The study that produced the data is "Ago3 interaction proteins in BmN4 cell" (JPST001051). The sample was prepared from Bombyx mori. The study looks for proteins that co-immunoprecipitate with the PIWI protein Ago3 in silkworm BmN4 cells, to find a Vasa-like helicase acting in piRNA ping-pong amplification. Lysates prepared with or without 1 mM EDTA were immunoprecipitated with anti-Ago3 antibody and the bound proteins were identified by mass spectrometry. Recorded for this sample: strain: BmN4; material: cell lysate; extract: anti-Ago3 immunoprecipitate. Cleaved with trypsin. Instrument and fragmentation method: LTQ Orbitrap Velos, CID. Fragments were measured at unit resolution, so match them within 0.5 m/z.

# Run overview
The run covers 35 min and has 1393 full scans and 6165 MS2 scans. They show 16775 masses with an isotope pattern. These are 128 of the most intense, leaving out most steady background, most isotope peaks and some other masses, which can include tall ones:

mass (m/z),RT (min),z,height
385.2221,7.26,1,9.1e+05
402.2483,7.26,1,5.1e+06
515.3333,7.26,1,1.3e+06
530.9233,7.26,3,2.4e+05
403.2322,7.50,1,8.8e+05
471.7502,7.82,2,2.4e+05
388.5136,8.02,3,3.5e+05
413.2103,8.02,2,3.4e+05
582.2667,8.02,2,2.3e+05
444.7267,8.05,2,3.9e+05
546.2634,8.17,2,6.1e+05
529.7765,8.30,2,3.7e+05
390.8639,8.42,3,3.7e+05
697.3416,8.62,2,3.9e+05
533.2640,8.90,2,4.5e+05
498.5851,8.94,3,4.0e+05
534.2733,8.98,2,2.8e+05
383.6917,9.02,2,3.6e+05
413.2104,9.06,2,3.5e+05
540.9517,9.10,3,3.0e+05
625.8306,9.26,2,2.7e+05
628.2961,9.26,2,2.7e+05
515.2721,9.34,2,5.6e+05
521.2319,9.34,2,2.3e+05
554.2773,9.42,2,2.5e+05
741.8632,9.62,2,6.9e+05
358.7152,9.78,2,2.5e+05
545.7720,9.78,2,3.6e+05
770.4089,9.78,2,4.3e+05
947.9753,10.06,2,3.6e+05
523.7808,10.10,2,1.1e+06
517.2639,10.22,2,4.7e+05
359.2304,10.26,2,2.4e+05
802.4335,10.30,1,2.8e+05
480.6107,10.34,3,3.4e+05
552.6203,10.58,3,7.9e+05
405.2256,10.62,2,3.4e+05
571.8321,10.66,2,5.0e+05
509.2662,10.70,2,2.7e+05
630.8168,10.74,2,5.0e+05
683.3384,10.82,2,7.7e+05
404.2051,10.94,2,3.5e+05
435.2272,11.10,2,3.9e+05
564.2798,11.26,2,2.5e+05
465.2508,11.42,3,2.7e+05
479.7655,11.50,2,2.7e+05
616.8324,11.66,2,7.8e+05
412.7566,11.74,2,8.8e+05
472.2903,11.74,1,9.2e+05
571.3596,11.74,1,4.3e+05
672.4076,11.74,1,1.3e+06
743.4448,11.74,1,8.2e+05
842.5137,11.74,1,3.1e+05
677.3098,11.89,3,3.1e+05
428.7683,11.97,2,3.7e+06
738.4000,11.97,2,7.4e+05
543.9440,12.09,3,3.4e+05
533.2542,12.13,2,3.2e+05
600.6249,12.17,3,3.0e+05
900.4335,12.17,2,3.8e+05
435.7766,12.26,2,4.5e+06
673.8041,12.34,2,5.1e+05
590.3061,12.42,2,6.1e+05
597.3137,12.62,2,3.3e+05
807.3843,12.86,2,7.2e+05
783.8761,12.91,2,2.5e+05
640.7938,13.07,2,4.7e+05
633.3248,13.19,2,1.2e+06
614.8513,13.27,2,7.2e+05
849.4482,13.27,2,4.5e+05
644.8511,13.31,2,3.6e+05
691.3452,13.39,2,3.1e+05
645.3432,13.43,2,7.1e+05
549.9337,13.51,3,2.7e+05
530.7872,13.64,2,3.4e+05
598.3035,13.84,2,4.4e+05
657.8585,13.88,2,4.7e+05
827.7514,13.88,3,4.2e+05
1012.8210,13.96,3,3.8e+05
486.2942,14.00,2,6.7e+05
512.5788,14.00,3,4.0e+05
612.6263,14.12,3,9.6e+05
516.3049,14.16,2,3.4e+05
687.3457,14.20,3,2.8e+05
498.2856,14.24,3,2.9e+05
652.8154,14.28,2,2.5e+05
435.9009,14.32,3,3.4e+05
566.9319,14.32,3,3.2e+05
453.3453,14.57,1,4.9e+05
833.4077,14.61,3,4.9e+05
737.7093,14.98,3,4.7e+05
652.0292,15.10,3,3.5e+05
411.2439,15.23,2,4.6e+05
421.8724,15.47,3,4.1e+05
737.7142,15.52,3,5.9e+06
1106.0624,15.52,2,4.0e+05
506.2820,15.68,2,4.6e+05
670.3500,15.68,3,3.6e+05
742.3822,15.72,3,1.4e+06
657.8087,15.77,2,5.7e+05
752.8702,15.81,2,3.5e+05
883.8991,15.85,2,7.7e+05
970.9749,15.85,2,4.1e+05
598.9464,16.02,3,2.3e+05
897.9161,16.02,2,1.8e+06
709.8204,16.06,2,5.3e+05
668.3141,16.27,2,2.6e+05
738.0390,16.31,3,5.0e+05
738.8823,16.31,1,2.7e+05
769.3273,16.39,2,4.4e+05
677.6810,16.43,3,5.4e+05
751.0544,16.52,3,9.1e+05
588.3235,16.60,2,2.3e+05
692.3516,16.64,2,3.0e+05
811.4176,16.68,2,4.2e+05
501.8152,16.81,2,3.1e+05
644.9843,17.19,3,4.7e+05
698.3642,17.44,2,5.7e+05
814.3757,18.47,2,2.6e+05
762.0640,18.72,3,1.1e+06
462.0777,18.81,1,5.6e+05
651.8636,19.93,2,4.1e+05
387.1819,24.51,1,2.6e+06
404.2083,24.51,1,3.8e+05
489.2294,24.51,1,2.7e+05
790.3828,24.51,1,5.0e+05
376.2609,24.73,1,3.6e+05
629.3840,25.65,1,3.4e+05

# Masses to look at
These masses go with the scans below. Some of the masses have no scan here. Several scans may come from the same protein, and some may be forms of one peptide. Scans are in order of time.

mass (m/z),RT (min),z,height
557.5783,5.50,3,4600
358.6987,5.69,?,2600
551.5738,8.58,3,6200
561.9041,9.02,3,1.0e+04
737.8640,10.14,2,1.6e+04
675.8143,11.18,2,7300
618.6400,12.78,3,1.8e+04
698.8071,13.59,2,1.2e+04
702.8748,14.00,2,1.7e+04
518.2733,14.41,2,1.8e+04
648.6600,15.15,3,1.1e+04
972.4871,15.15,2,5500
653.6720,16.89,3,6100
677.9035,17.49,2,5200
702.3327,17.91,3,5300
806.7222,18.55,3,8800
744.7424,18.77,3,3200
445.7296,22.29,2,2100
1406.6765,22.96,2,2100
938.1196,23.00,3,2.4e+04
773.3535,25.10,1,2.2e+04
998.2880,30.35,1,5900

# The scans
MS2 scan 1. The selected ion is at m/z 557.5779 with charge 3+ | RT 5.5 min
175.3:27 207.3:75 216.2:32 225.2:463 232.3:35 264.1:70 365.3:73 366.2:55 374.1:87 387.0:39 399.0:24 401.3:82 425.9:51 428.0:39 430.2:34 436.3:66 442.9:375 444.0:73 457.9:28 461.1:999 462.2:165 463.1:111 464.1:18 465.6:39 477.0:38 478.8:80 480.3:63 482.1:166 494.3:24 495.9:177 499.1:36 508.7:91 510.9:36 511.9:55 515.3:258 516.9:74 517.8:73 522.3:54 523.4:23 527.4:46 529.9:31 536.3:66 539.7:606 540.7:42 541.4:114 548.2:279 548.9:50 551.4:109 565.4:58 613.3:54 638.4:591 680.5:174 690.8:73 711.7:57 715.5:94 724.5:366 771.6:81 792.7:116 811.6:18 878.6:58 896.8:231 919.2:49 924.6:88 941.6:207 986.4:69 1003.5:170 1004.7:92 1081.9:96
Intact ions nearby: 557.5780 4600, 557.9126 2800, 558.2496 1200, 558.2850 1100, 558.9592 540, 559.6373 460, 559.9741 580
Match: SHSNEINNHSDSSSR (prob. 0.90)
Protein: Protein shuttle craft (A0A8R2R3I5)
Peak labels: 638.4: y6; 225.2: b2; 680.5: y12 2+; 1003.5: y9; 792.7: y14 2+; 551.4: y5; 1004.7: y9 isotope; 207.3: b2-H2O

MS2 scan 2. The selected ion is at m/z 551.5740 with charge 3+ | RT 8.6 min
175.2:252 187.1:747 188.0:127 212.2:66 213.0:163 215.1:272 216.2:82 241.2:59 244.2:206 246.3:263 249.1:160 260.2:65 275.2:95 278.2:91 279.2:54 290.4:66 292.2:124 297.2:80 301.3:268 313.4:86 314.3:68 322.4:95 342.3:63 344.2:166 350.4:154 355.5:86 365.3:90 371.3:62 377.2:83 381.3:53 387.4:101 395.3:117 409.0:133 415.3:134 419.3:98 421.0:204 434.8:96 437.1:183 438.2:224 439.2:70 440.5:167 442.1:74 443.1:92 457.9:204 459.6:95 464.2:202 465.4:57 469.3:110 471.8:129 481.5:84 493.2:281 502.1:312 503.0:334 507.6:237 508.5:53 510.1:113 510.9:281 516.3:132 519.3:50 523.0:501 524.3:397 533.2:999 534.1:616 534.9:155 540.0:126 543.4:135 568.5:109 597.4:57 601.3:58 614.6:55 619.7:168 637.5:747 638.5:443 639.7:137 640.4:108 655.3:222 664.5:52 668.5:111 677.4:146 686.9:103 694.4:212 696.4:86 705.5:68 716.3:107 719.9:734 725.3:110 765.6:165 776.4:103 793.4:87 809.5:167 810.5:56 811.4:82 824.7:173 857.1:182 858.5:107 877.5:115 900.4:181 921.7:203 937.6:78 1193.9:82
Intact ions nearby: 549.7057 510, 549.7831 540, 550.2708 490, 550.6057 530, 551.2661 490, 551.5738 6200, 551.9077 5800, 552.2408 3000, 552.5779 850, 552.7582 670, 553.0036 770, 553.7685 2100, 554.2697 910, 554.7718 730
Match: TLEC(+57.02)DDEC(+57.02)RVEAR (prob. 0.99)
Protein: Protein shuttle craft (A0A8R2R3I5)
Peak labels: 187.1: a2; 719.9: y11 2+; 215.1: b2; 246.3: y2; 175.2: y1; 655.3: y10 2+; 344.2: b3; 776.4: y12 2+; 601.3: b5-H2O

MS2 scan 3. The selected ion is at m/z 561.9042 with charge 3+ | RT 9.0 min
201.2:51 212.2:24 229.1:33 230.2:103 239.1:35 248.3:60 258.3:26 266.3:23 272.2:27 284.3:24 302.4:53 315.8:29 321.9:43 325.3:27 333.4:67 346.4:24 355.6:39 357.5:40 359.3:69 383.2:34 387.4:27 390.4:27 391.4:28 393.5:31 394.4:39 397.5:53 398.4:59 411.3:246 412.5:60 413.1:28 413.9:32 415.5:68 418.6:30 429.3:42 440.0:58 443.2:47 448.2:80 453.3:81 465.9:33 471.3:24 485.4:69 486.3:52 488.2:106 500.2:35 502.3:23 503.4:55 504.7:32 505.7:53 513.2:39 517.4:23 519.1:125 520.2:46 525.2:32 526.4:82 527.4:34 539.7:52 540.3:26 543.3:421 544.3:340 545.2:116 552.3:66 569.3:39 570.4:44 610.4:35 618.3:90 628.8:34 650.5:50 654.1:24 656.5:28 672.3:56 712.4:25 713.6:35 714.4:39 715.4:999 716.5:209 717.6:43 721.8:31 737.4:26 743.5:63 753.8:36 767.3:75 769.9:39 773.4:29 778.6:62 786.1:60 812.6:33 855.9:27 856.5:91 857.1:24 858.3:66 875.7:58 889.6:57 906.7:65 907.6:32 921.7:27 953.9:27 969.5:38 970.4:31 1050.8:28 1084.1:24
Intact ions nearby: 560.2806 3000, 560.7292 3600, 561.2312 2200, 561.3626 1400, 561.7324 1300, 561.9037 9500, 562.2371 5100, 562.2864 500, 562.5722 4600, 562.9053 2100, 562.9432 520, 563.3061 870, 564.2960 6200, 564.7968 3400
Match: LDC(+57.02)HEGPC(+57.02)PVC(+57.02)PDK (prob. 0.95)
Protein: Protein shuttle craft (A0A8R2R3I5)
Peak labels: 715.4: y6; 716.5: y6 isotope; 519.1: y4; 618.3: y5; 526.4: b4; 359.3: y3; 520.2: y4 isotope; 969.5: b8; 527.4: b4 isotope; 229.1: b2

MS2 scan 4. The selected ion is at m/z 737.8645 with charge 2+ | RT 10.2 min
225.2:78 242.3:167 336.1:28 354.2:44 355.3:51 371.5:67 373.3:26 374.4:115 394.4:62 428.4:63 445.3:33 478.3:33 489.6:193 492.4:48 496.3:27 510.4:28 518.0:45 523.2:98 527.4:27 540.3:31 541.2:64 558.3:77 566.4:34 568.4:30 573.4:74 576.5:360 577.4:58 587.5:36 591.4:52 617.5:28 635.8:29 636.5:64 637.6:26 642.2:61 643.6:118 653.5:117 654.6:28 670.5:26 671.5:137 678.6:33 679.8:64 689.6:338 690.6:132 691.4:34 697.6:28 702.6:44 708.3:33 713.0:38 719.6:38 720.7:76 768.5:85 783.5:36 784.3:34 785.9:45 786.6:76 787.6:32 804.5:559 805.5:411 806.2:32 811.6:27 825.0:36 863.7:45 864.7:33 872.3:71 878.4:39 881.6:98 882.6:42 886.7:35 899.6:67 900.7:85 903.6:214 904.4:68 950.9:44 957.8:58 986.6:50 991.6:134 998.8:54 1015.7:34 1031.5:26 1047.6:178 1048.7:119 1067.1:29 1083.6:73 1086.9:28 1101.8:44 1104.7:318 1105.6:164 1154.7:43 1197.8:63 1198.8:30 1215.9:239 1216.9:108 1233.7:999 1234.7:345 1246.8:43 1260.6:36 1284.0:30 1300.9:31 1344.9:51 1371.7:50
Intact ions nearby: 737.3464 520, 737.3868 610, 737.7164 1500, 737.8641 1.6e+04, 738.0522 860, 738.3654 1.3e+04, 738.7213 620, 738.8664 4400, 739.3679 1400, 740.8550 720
Match: IQEGGSVDLSDAQR (prob. 0.99)
Protein: Protein shuttle craft (A0A8R2R3I5)
Peak labels: 1233.7: y12; 804.5: y7; 576.5: y5; 1234.7: y12 isotope; 689.6: y6; 1104.7: y11; 903.6: y8; 489.6: y4; 1047.6: y10; 242.3: b2; 1105.6: y11 isotope; 671.5: b7; 690.6: y6 isotope; 1048.7: y10 isotope; 643.6: a7; 653.5: b7-H2O; 374.4: y3; 881.6: b9-H2O; 768.5: b8-H2O; 225.2: b2-NH3; 1083.6: b11-H2O; 904.4: y8 isotope; 371.5: b3; 899.6: b9; 428.4: b4; 577.4: y5 isotope; 986.6: b10; 1101.8: b11; 1154.7: b12-H2O

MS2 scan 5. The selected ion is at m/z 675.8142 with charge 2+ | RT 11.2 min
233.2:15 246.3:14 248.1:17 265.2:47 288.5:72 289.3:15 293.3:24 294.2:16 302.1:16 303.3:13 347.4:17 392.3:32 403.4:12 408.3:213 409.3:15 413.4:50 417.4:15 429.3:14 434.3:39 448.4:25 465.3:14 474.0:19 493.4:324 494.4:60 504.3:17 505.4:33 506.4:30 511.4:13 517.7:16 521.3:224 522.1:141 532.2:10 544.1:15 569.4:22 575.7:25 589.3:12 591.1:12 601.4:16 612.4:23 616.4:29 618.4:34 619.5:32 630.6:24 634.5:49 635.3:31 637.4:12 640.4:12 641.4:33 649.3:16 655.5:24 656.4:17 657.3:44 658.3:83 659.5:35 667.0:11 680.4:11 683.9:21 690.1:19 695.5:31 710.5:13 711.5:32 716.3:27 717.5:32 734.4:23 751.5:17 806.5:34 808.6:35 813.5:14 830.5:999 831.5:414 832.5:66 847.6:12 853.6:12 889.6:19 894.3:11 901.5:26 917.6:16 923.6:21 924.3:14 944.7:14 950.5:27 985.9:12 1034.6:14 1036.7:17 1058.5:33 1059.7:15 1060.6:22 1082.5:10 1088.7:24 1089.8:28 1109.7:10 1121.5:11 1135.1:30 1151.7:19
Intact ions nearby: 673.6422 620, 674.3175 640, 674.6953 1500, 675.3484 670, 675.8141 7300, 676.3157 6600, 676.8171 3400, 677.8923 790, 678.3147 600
Match: YEDIPVEASGDR (prob. 0.99)
Protein: RNA helicase (A0A8R2ALD0)
Peak labels: 830.5: y8; 831.5: y8 isotope; 493.4: a4; 521.3: b4; 408.3: b3; 634.5: y6; 265.2: a2; 434.3: y4; 618.4: b5; 505.4: y5; 717.5: b6; 616.4: y6-H2O; 293.3: b2; 409.3: b3 isotope

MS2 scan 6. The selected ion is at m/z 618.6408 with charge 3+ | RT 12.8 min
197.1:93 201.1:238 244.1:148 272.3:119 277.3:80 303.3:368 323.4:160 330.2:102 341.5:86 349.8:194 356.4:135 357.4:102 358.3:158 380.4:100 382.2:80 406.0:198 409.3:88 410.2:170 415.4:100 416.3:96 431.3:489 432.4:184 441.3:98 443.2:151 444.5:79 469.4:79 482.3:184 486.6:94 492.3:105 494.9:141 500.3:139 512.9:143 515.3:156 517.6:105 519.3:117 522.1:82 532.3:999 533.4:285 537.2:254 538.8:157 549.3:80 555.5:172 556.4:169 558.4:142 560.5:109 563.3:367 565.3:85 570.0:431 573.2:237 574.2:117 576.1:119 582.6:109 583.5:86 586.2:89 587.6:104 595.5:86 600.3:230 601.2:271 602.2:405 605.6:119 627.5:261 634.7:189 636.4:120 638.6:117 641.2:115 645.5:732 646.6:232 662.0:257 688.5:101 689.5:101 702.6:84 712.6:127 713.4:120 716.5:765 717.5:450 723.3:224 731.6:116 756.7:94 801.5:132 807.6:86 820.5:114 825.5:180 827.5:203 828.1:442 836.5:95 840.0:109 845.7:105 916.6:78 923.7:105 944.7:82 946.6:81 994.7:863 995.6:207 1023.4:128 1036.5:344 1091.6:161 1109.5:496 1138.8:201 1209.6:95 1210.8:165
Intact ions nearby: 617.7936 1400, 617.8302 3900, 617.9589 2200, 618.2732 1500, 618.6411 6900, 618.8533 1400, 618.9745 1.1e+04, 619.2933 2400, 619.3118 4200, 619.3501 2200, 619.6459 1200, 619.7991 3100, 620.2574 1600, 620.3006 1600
Match: SLEEEAAAHEAALTQQR (prob. 0.99)
Protein: Myosin heavy chain, non-muscle (A0A8R2QZ99)
Peak labels: 532.3: y4; 716.5: y6; 645.5: y5; 431.3: y3; 717.5: y6 isotope; 570.0: b11 2+; 303.3: y2; 533.4: y4 isotope; 627.5: y5-H2O; 662.0: b13 2+; 201.1: b2; 646.6: y5 isotope; 827.5: y15 2+; 432.4: y3 isotope; 801.5: b8; 712.6: b14 2+; 605.6: b12 2+; 330.2: b3; 1209.6: b12; 916.6: y8

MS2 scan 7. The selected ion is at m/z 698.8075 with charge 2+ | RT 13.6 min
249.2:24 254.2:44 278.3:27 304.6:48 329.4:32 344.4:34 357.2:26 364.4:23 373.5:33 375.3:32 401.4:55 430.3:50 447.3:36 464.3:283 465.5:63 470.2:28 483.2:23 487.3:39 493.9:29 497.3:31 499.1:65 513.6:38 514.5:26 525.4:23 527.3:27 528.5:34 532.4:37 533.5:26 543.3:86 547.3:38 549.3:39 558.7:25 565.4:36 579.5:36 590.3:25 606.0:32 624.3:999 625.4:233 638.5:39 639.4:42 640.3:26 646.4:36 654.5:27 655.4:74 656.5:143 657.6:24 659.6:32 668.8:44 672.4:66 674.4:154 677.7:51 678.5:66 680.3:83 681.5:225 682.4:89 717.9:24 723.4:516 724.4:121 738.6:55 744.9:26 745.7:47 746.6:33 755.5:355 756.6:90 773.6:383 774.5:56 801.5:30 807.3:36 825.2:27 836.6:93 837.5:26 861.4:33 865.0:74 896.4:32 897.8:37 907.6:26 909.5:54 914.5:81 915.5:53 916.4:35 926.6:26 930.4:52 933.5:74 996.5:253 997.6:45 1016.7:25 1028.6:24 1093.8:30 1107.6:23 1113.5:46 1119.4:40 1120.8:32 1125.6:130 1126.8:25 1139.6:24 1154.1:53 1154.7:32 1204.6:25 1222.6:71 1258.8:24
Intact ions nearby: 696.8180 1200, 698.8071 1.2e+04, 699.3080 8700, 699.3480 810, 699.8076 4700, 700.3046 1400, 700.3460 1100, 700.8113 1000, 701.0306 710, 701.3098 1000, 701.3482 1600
Match: GTLEC(+57.02)LVC(+57.02)C(+57.02)ER (prob. 0.99)
Protein: Protein shuttle craft (A0A8R2R3I5)
Peak labels: 624.3: y4; 723.4: y5; 773.6: b7; 755.5: b7-H2O; 464.3: y3; 996.5: y7; 625.4: y4 isotope; 674.4: b6; 656.5: b6-H2O; 1125.6: y8; 724.4: y5 isotope; 836.6: y6; 756.6: b7-H2O isotope; 543.3: b5-H2O; 933.5: b8; 1222.6: b10; 774.5: b7 isotope; 401.4: b4; 997.6: y7 isotope; 254.2: b3-H2O; 447.3: y3-NH3; 837.5: y6 isotope; 1204.6: b10-H2O; 1126.8: y8 isotope; 657.6: b6-H2O isotope; 1107.6: y8-H2O

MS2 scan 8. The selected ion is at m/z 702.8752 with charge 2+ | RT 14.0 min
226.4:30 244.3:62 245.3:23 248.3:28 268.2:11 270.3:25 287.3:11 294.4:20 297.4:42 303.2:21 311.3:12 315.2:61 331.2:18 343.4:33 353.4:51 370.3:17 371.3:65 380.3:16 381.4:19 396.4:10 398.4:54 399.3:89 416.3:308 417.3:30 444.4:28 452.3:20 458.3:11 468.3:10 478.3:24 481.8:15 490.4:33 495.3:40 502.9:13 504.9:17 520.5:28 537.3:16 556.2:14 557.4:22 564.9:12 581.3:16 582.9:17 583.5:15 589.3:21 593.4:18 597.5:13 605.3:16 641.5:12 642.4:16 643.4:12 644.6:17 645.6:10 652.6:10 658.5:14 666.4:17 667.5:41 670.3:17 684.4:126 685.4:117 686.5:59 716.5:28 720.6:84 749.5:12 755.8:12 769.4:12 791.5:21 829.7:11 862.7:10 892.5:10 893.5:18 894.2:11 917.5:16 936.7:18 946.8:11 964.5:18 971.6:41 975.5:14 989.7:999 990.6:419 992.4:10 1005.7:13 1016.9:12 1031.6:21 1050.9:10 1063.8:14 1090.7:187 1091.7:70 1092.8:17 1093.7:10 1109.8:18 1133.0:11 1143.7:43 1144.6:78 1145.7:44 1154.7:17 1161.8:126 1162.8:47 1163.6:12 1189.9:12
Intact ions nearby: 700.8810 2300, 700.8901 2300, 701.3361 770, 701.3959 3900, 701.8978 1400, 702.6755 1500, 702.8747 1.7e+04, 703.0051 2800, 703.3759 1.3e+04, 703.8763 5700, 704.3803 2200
Match: SNLTPTATEFVPK (prob. 0.99)
Protein: Protein shuttle craft (A0A8R2R3I5)
Peak labels: 989.7: y9; 990.6: y9 isotope; 416.3: b4; 1090.7: y10; 1161.8: b11; 399.3: b4-NH3; 720.6: y6; 1144.6: b11-NH3; 1091.7: y10 isotope; 244.3: y2; 315.2: b3; 398.4: b4-H2O; 1162.8: b11 isotope; 1145.7: b11-NH3 isotope; 1143.7: b11-H2O; 297.4: b3-H2O; 971.6: y9-H2O; 667.5: b7-H2O; 490.4: y4; 343.4: y3; 417.3: b4 isotope; 226.4: y2-H2O; 791.5: y7

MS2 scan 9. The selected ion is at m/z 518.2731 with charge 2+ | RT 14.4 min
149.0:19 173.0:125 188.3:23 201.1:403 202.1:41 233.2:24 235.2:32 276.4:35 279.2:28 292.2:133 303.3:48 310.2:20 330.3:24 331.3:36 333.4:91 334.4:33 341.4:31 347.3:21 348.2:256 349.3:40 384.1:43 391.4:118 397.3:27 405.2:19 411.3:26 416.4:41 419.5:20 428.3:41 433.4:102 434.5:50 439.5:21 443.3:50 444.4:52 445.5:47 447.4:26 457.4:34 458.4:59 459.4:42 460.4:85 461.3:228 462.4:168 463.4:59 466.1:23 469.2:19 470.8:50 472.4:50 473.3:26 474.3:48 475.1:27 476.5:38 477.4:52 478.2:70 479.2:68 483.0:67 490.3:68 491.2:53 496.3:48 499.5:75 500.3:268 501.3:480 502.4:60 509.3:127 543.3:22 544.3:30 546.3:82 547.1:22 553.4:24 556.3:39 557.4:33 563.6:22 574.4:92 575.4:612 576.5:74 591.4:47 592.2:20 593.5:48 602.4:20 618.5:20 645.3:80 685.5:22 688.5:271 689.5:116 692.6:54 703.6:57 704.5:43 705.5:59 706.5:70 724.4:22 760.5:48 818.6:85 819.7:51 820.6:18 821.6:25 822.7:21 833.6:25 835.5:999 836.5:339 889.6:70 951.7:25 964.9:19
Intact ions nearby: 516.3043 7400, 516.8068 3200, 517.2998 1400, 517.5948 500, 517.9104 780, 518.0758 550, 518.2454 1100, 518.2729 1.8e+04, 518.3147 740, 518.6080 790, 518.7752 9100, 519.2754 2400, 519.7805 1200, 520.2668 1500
Match: AEFILEDAK (prob. 0.99)
Protein: Myosin heavy chain, non-muscle (A0A8R2QZ99)
Peak labels: 835.5: y7; 575.4: y5; 201.1: b2; 836.5: y7 isotope; 688.5: y6; 348.2: b3; 461.3: b4; 509.3: p-H2O 2+; 173.0: a2; 689.5: y6 isotope; 574.4: b5; 333.4: y3; 818.6: b7 or y7-NH3; 576.5: y5 isotope; 443.3: b4-H2O; 685.5: b6-H2O

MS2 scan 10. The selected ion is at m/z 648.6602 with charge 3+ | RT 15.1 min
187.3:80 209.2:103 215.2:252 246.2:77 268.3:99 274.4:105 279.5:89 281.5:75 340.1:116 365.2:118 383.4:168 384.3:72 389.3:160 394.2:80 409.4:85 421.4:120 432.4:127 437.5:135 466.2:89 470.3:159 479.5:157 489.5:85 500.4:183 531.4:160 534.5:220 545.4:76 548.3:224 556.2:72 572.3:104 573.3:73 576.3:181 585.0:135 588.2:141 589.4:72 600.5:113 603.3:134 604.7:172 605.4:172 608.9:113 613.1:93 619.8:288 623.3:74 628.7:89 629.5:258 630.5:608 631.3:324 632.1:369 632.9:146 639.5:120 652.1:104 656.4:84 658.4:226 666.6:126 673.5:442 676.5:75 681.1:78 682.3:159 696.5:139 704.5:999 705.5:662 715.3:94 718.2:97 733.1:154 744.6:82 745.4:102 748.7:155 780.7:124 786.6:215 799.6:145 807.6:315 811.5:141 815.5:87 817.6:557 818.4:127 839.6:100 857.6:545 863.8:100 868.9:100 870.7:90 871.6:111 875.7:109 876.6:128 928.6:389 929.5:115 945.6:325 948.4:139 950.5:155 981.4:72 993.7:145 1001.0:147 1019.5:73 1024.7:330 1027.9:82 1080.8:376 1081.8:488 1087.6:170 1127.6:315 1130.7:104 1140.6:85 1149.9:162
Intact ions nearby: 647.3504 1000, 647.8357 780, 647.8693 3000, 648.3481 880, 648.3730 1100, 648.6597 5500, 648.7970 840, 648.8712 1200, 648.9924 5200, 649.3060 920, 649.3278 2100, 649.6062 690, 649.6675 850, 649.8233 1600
Match: LQSEAEQAAAQLEDAELK (prob. 0.90)
Protein: Myosin heavy chain, non-muscle (A0A8R2QZ99)
Peak labels: 704.5: y6; 630.5: a6; 817.6: y7; 857.6: b8; 928.6: b9; 945.6: y8; 1127.6: b11; 658.4: b6; 786.6: b7; 1087.6: y10; 389.3: y3; 929.5: b9 isotope; 409.4: y7 2+; 676.5: b13-H2O 2+

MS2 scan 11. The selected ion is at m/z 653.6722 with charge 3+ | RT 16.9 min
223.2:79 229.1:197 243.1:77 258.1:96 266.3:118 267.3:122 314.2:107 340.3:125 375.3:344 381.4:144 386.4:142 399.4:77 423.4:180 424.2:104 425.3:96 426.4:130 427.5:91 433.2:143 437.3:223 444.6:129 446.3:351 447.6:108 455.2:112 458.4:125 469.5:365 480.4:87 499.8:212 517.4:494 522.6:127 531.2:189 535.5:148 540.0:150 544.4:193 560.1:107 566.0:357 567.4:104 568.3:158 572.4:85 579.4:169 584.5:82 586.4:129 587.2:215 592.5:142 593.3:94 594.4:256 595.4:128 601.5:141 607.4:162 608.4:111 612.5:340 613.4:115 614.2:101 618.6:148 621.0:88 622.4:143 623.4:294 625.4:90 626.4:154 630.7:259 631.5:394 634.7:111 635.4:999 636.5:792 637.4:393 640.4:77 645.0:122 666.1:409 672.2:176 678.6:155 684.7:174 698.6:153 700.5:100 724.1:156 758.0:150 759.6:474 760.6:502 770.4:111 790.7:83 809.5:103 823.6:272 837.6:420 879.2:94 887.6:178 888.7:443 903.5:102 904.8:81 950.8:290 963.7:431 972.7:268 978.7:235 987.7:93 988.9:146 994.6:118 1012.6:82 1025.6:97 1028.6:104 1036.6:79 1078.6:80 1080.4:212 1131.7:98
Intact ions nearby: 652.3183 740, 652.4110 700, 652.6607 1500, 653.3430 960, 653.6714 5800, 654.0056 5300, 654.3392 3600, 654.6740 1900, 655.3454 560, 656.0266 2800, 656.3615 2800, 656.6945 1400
Match: ALEAEALHHVEELAAAER (prob. 0.99)
Protein: Myosin heavy chain, non-muscle (A0A8R2QZ99)
Peak labels: 517.4: y5; 759.6: y7; 888.7: y8; 631.5: y11 2+; 446.3: y4; 375.3: y3; 823.6: y15 2+; 972.7: b9; 630.7: y6; 698.6: b7; 987.7: y9

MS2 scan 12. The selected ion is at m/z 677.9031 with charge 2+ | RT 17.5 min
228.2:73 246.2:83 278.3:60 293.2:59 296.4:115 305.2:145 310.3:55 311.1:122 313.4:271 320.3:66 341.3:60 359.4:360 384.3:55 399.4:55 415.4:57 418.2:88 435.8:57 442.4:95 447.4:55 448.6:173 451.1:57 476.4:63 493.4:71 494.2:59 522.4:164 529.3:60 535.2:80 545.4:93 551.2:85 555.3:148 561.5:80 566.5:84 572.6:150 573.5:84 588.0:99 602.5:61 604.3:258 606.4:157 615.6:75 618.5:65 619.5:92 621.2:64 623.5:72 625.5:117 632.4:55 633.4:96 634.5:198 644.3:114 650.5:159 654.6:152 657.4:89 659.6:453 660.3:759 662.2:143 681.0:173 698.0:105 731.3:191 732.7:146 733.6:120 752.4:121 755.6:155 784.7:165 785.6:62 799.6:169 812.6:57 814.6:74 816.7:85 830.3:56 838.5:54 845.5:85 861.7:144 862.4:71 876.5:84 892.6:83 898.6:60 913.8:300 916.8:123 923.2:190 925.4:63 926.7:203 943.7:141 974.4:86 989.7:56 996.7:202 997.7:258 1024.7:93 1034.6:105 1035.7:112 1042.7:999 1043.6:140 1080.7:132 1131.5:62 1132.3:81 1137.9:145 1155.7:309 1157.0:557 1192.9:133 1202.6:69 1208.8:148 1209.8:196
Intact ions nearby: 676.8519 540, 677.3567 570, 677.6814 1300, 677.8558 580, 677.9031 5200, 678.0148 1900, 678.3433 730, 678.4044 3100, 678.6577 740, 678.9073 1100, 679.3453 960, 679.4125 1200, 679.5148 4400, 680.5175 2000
Match: AQLEELQIALVK (prob. 0.99)
Protein: Myosin heavy chain, non-muscle (A0A8R2QZ99)
Peak labels: 1042.7: y9; 359.4: y3; 1155.7: y10; 913.8: y8; 313.4: b3; 996.7: b9; 784.7: y7; 654.6: y6-NH3; 1208.8: b11; 1043.6: y9 isotope; 442.4: b4; 1024.7: y9-H2O; 246.2: y2; 228.2: y2-H2O; 925.4: b8; 785.6: y7 isotope; 341.3: y3-H2O; 812.6: b7

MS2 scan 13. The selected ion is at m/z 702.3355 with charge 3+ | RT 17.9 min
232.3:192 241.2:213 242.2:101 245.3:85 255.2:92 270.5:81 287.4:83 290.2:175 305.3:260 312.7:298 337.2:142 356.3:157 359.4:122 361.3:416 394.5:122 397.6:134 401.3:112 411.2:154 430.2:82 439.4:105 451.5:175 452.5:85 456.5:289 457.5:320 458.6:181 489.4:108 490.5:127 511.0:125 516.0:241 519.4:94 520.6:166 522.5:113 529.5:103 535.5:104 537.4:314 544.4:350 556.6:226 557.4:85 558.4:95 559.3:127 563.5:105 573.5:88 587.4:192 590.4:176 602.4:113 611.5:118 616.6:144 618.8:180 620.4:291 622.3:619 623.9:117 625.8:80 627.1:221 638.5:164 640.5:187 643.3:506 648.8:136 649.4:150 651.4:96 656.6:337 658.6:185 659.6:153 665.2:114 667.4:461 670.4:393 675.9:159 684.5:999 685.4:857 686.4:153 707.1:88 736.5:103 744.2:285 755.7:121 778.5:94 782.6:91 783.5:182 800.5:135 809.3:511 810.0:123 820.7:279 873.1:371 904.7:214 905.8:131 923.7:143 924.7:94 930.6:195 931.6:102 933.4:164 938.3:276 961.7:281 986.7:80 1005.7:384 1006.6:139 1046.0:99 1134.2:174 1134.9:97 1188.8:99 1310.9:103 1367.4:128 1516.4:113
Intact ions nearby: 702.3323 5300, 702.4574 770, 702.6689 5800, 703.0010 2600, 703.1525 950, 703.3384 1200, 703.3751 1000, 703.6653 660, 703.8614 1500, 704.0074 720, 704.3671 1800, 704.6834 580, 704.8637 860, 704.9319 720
Match: AC(+57.02)EQMIEALELDHNLYR (prob. 0.90)
Protein: Myosin heavy chain, non-muscle (A0A8R2QZ99)
Peak labels: 684.5: y5-H2O; 622.3: y10 2+; 809.3: y13 2+; 361.3: b3; 873.1: y14 2+; 620.4: b5; 930.6: y7; 933.4: b8; 931.6: y7 isotope

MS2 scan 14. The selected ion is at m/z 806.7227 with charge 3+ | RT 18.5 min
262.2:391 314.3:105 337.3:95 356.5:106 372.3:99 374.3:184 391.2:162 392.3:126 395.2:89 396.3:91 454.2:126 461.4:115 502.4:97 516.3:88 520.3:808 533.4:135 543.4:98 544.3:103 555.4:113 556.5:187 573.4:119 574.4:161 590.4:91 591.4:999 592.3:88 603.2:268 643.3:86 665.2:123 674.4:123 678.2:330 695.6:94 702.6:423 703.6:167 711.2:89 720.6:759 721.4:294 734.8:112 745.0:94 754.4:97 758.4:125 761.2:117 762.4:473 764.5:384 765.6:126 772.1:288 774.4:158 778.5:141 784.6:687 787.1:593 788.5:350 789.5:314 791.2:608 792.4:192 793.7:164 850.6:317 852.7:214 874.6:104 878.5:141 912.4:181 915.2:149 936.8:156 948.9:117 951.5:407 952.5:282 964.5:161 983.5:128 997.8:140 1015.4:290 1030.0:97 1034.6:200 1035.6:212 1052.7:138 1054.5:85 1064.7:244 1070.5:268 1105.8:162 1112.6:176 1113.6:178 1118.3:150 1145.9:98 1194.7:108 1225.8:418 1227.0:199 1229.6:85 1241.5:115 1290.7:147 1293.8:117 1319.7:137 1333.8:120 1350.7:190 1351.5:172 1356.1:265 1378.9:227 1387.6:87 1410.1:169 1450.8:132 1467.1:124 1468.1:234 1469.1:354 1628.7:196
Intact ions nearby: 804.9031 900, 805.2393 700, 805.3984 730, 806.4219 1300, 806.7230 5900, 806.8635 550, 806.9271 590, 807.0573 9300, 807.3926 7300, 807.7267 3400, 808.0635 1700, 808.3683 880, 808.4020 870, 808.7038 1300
Match: TQLAEQLQAELELC(+57.02)AEAEESR (prob. 0.99)
Protein: Myosin heavy chain, non-muscle (A0A8R2QZ99)
Peak labels: 591.4: y5; 520.3: y4; 720.6: y6; 784.6: b7; 1225.8: b11; 951.5: y8; 262.2: y2; 678.2: b12 2+; 721.4: y6 isotope; 952.5: y8 isotope; 1064.7: y9; 1113.6: b20-H2O 2+; 1112.6: b10; 391.2: y3; 574.4: y5-NH3; 874.6: y15 2+; 543.4: b5; 396.3: b4-H2O or y7 2+; 592.3: y5 isotope

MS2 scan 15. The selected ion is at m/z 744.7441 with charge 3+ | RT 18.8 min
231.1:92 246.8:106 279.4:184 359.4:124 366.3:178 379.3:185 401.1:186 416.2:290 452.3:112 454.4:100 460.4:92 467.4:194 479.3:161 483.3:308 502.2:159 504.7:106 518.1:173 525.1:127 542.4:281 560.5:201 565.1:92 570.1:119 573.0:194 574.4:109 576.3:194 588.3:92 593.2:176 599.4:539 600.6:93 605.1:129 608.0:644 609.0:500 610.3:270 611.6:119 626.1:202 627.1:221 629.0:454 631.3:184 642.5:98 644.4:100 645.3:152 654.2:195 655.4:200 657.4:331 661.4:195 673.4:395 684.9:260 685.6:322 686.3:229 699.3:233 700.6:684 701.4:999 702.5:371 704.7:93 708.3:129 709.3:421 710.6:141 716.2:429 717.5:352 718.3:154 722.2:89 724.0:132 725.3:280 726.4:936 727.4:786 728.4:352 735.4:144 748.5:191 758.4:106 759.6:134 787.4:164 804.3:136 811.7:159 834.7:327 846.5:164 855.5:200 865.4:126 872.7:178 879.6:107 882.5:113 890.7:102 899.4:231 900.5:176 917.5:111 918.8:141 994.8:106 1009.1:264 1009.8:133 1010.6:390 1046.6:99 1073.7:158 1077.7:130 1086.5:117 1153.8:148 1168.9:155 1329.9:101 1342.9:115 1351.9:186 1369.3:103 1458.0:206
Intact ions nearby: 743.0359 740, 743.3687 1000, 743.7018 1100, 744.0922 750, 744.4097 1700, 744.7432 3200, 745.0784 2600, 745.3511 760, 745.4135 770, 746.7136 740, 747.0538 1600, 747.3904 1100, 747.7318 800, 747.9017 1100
Match: no confident match

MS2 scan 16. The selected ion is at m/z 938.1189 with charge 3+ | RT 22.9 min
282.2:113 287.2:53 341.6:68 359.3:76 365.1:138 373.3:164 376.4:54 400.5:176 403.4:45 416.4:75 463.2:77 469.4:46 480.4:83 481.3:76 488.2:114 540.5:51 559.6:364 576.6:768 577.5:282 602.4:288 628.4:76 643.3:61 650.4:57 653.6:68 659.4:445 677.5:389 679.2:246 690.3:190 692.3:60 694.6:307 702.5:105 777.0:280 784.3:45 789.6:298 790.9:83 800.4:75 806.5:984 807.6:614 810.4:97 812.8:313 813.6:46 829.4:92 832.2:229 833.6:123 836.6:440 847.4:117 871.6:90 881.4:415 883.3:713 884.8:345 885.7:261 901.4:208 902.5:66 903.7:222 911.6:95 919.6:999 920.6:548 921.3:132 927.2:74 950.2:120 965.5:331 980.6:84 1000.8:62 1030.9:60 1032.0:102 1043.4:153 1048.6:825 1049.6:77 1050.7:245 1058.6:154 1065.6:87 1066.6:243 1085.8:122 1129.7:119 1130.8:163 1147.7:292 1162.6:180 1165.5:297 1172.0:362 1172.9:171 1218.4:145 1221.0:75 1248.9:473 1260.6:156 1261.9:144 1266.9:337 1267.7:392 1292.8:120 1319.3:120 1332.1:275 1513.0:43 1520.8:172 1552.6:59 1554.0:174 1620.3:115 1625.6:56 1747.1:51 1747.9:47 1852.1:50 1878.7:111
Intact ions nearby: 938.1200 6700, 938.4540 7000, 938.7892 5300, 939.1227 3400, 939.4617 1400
Match: ASGAEADSFETSISQALVELETNSDLK (prob. 0.99)
Protein: 40S ribosomal protein S7 (692716, A0A8R2M6H9)
Peak labels: 919.6: y8; 806.5: y7; 1048.6: y9; 576.6: y5; 883.3: b18 2+; 807.6: y7 isotope; 920.6: y8 isotope; 659.4: y6-H2O; 836.6: b9; 677.5: y6; 965.5: b10; 1147.7: y10; 602.4: b7; 577.5: y5 isotope; 777.0: b16 2+; 1066.6: b11; 1130.8: y10-NH3; 833.6: b17 2+; 1129.7: y10-H2O; 1049.6: y9 isotope; 416.4: b5; 287.2: b4; 1747.1: y16; 1747.9: y16 isotope; 469.4: b6-H2O

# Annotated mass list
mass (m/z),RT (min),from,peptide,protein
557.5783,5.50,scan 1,SHSNEINNHSDSSSR,Protein shuttle craft (A0A8R2R3I5)
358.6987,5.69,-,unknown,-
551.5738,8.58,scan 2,TLEC(+57.02)DDEC(+57.02)RVEAR,Protein shuttle craft (A0A8R2R3I5)
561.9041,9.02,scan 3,LDC(+57.02)HEGPC(+57.02)PVC(+57.02)PDK,Protein shuttle craft (A0A8R2R3I5)
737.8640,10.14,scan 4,IQEGGSVDLSDAQR,Protein shuttle craft (A0A8R2R3I5)
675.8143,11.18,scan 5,YEDIPVEASGDR,RNA helicase (A0A8R2ALD0)
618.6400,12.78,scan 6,SLEEEAAAHEAALTQQR,"Myosin heavy chain, non-muscle (A0A8R2QZ99)"
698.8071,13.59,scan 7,GTLEC(+57.02)LVC(+57.02)C(+57.02)ER,Protein shuttle craft (A0A8R2R3I5)
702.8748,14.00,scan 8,SNLTPTATEFVPK,Protein shuttle craft (A0A8R2R3I5)
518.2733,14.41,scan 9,AEFILEDAK,"Myosin heavy chain, non-muscle (A0A8R2QZ99)"
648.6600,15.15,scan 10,LQSEAEQAAAQLEDAELK,"Myosin heavy chain, non-muscle (A0A8R2QZ99)"
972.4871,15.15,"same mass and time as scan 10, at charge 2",LQSEAEQAAAQLEDAELK,"Myosin heavy chain, non-muscle (A0A8R2QZ99)"
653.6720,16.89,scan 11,ALEAEALHHVEELAAAER,"Myosin heavy chain, non-muscle (A0A8R2QZ99)"
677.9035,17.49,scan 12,AQLEELQIALVK,"Myosin heavy chain, non-muscle (A0A8R2QZ99)"
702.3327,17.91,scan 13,AC(+57.02)EQMIEALELDHNLYR,"Myosin heavy chain, non-muscle (A0A8R2QZ99)"
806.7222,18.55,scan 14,TQLAEQLQAELELC(+57.02)AEAEESR,"Myosin heavy chain, non-muscle (A0A8R2QZ99)"
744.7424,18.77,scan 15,unknown,-
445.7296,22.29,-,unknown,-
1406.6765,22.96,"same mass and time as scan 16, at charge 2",ASGAEADSFETSISQALVELETNSDLK,40S ribosomal protein S7 (A0A8R2M6H9)
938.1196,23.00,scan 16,ASGAEADSFETSISQALVELETNSDLK,40S ribosomal protein S7 (A0A8R2M6H9)
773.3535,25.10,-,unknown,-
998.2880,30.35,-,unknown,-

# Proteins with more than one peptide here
- Scans 1, 2, 3, 4, 7 and 8: 6 peptides of Protein shuttle craft (A0A8R2R3I5). These scans cover residues 133-145, 249-263, 393-403, 664-677, 946-959 and 966-978 of its 1168 residues.
- Scans 6, 9, 10, 11, 12, 13 and 14: 7 peptides of Myosin heavy chain, non-muscle (A0A8R2QZ99). These scans cover residues 308-316, 749-765, 893-913, 1079-1090, 1185-1201, 1288-1305 and 1687-1704 of its 1976 residues.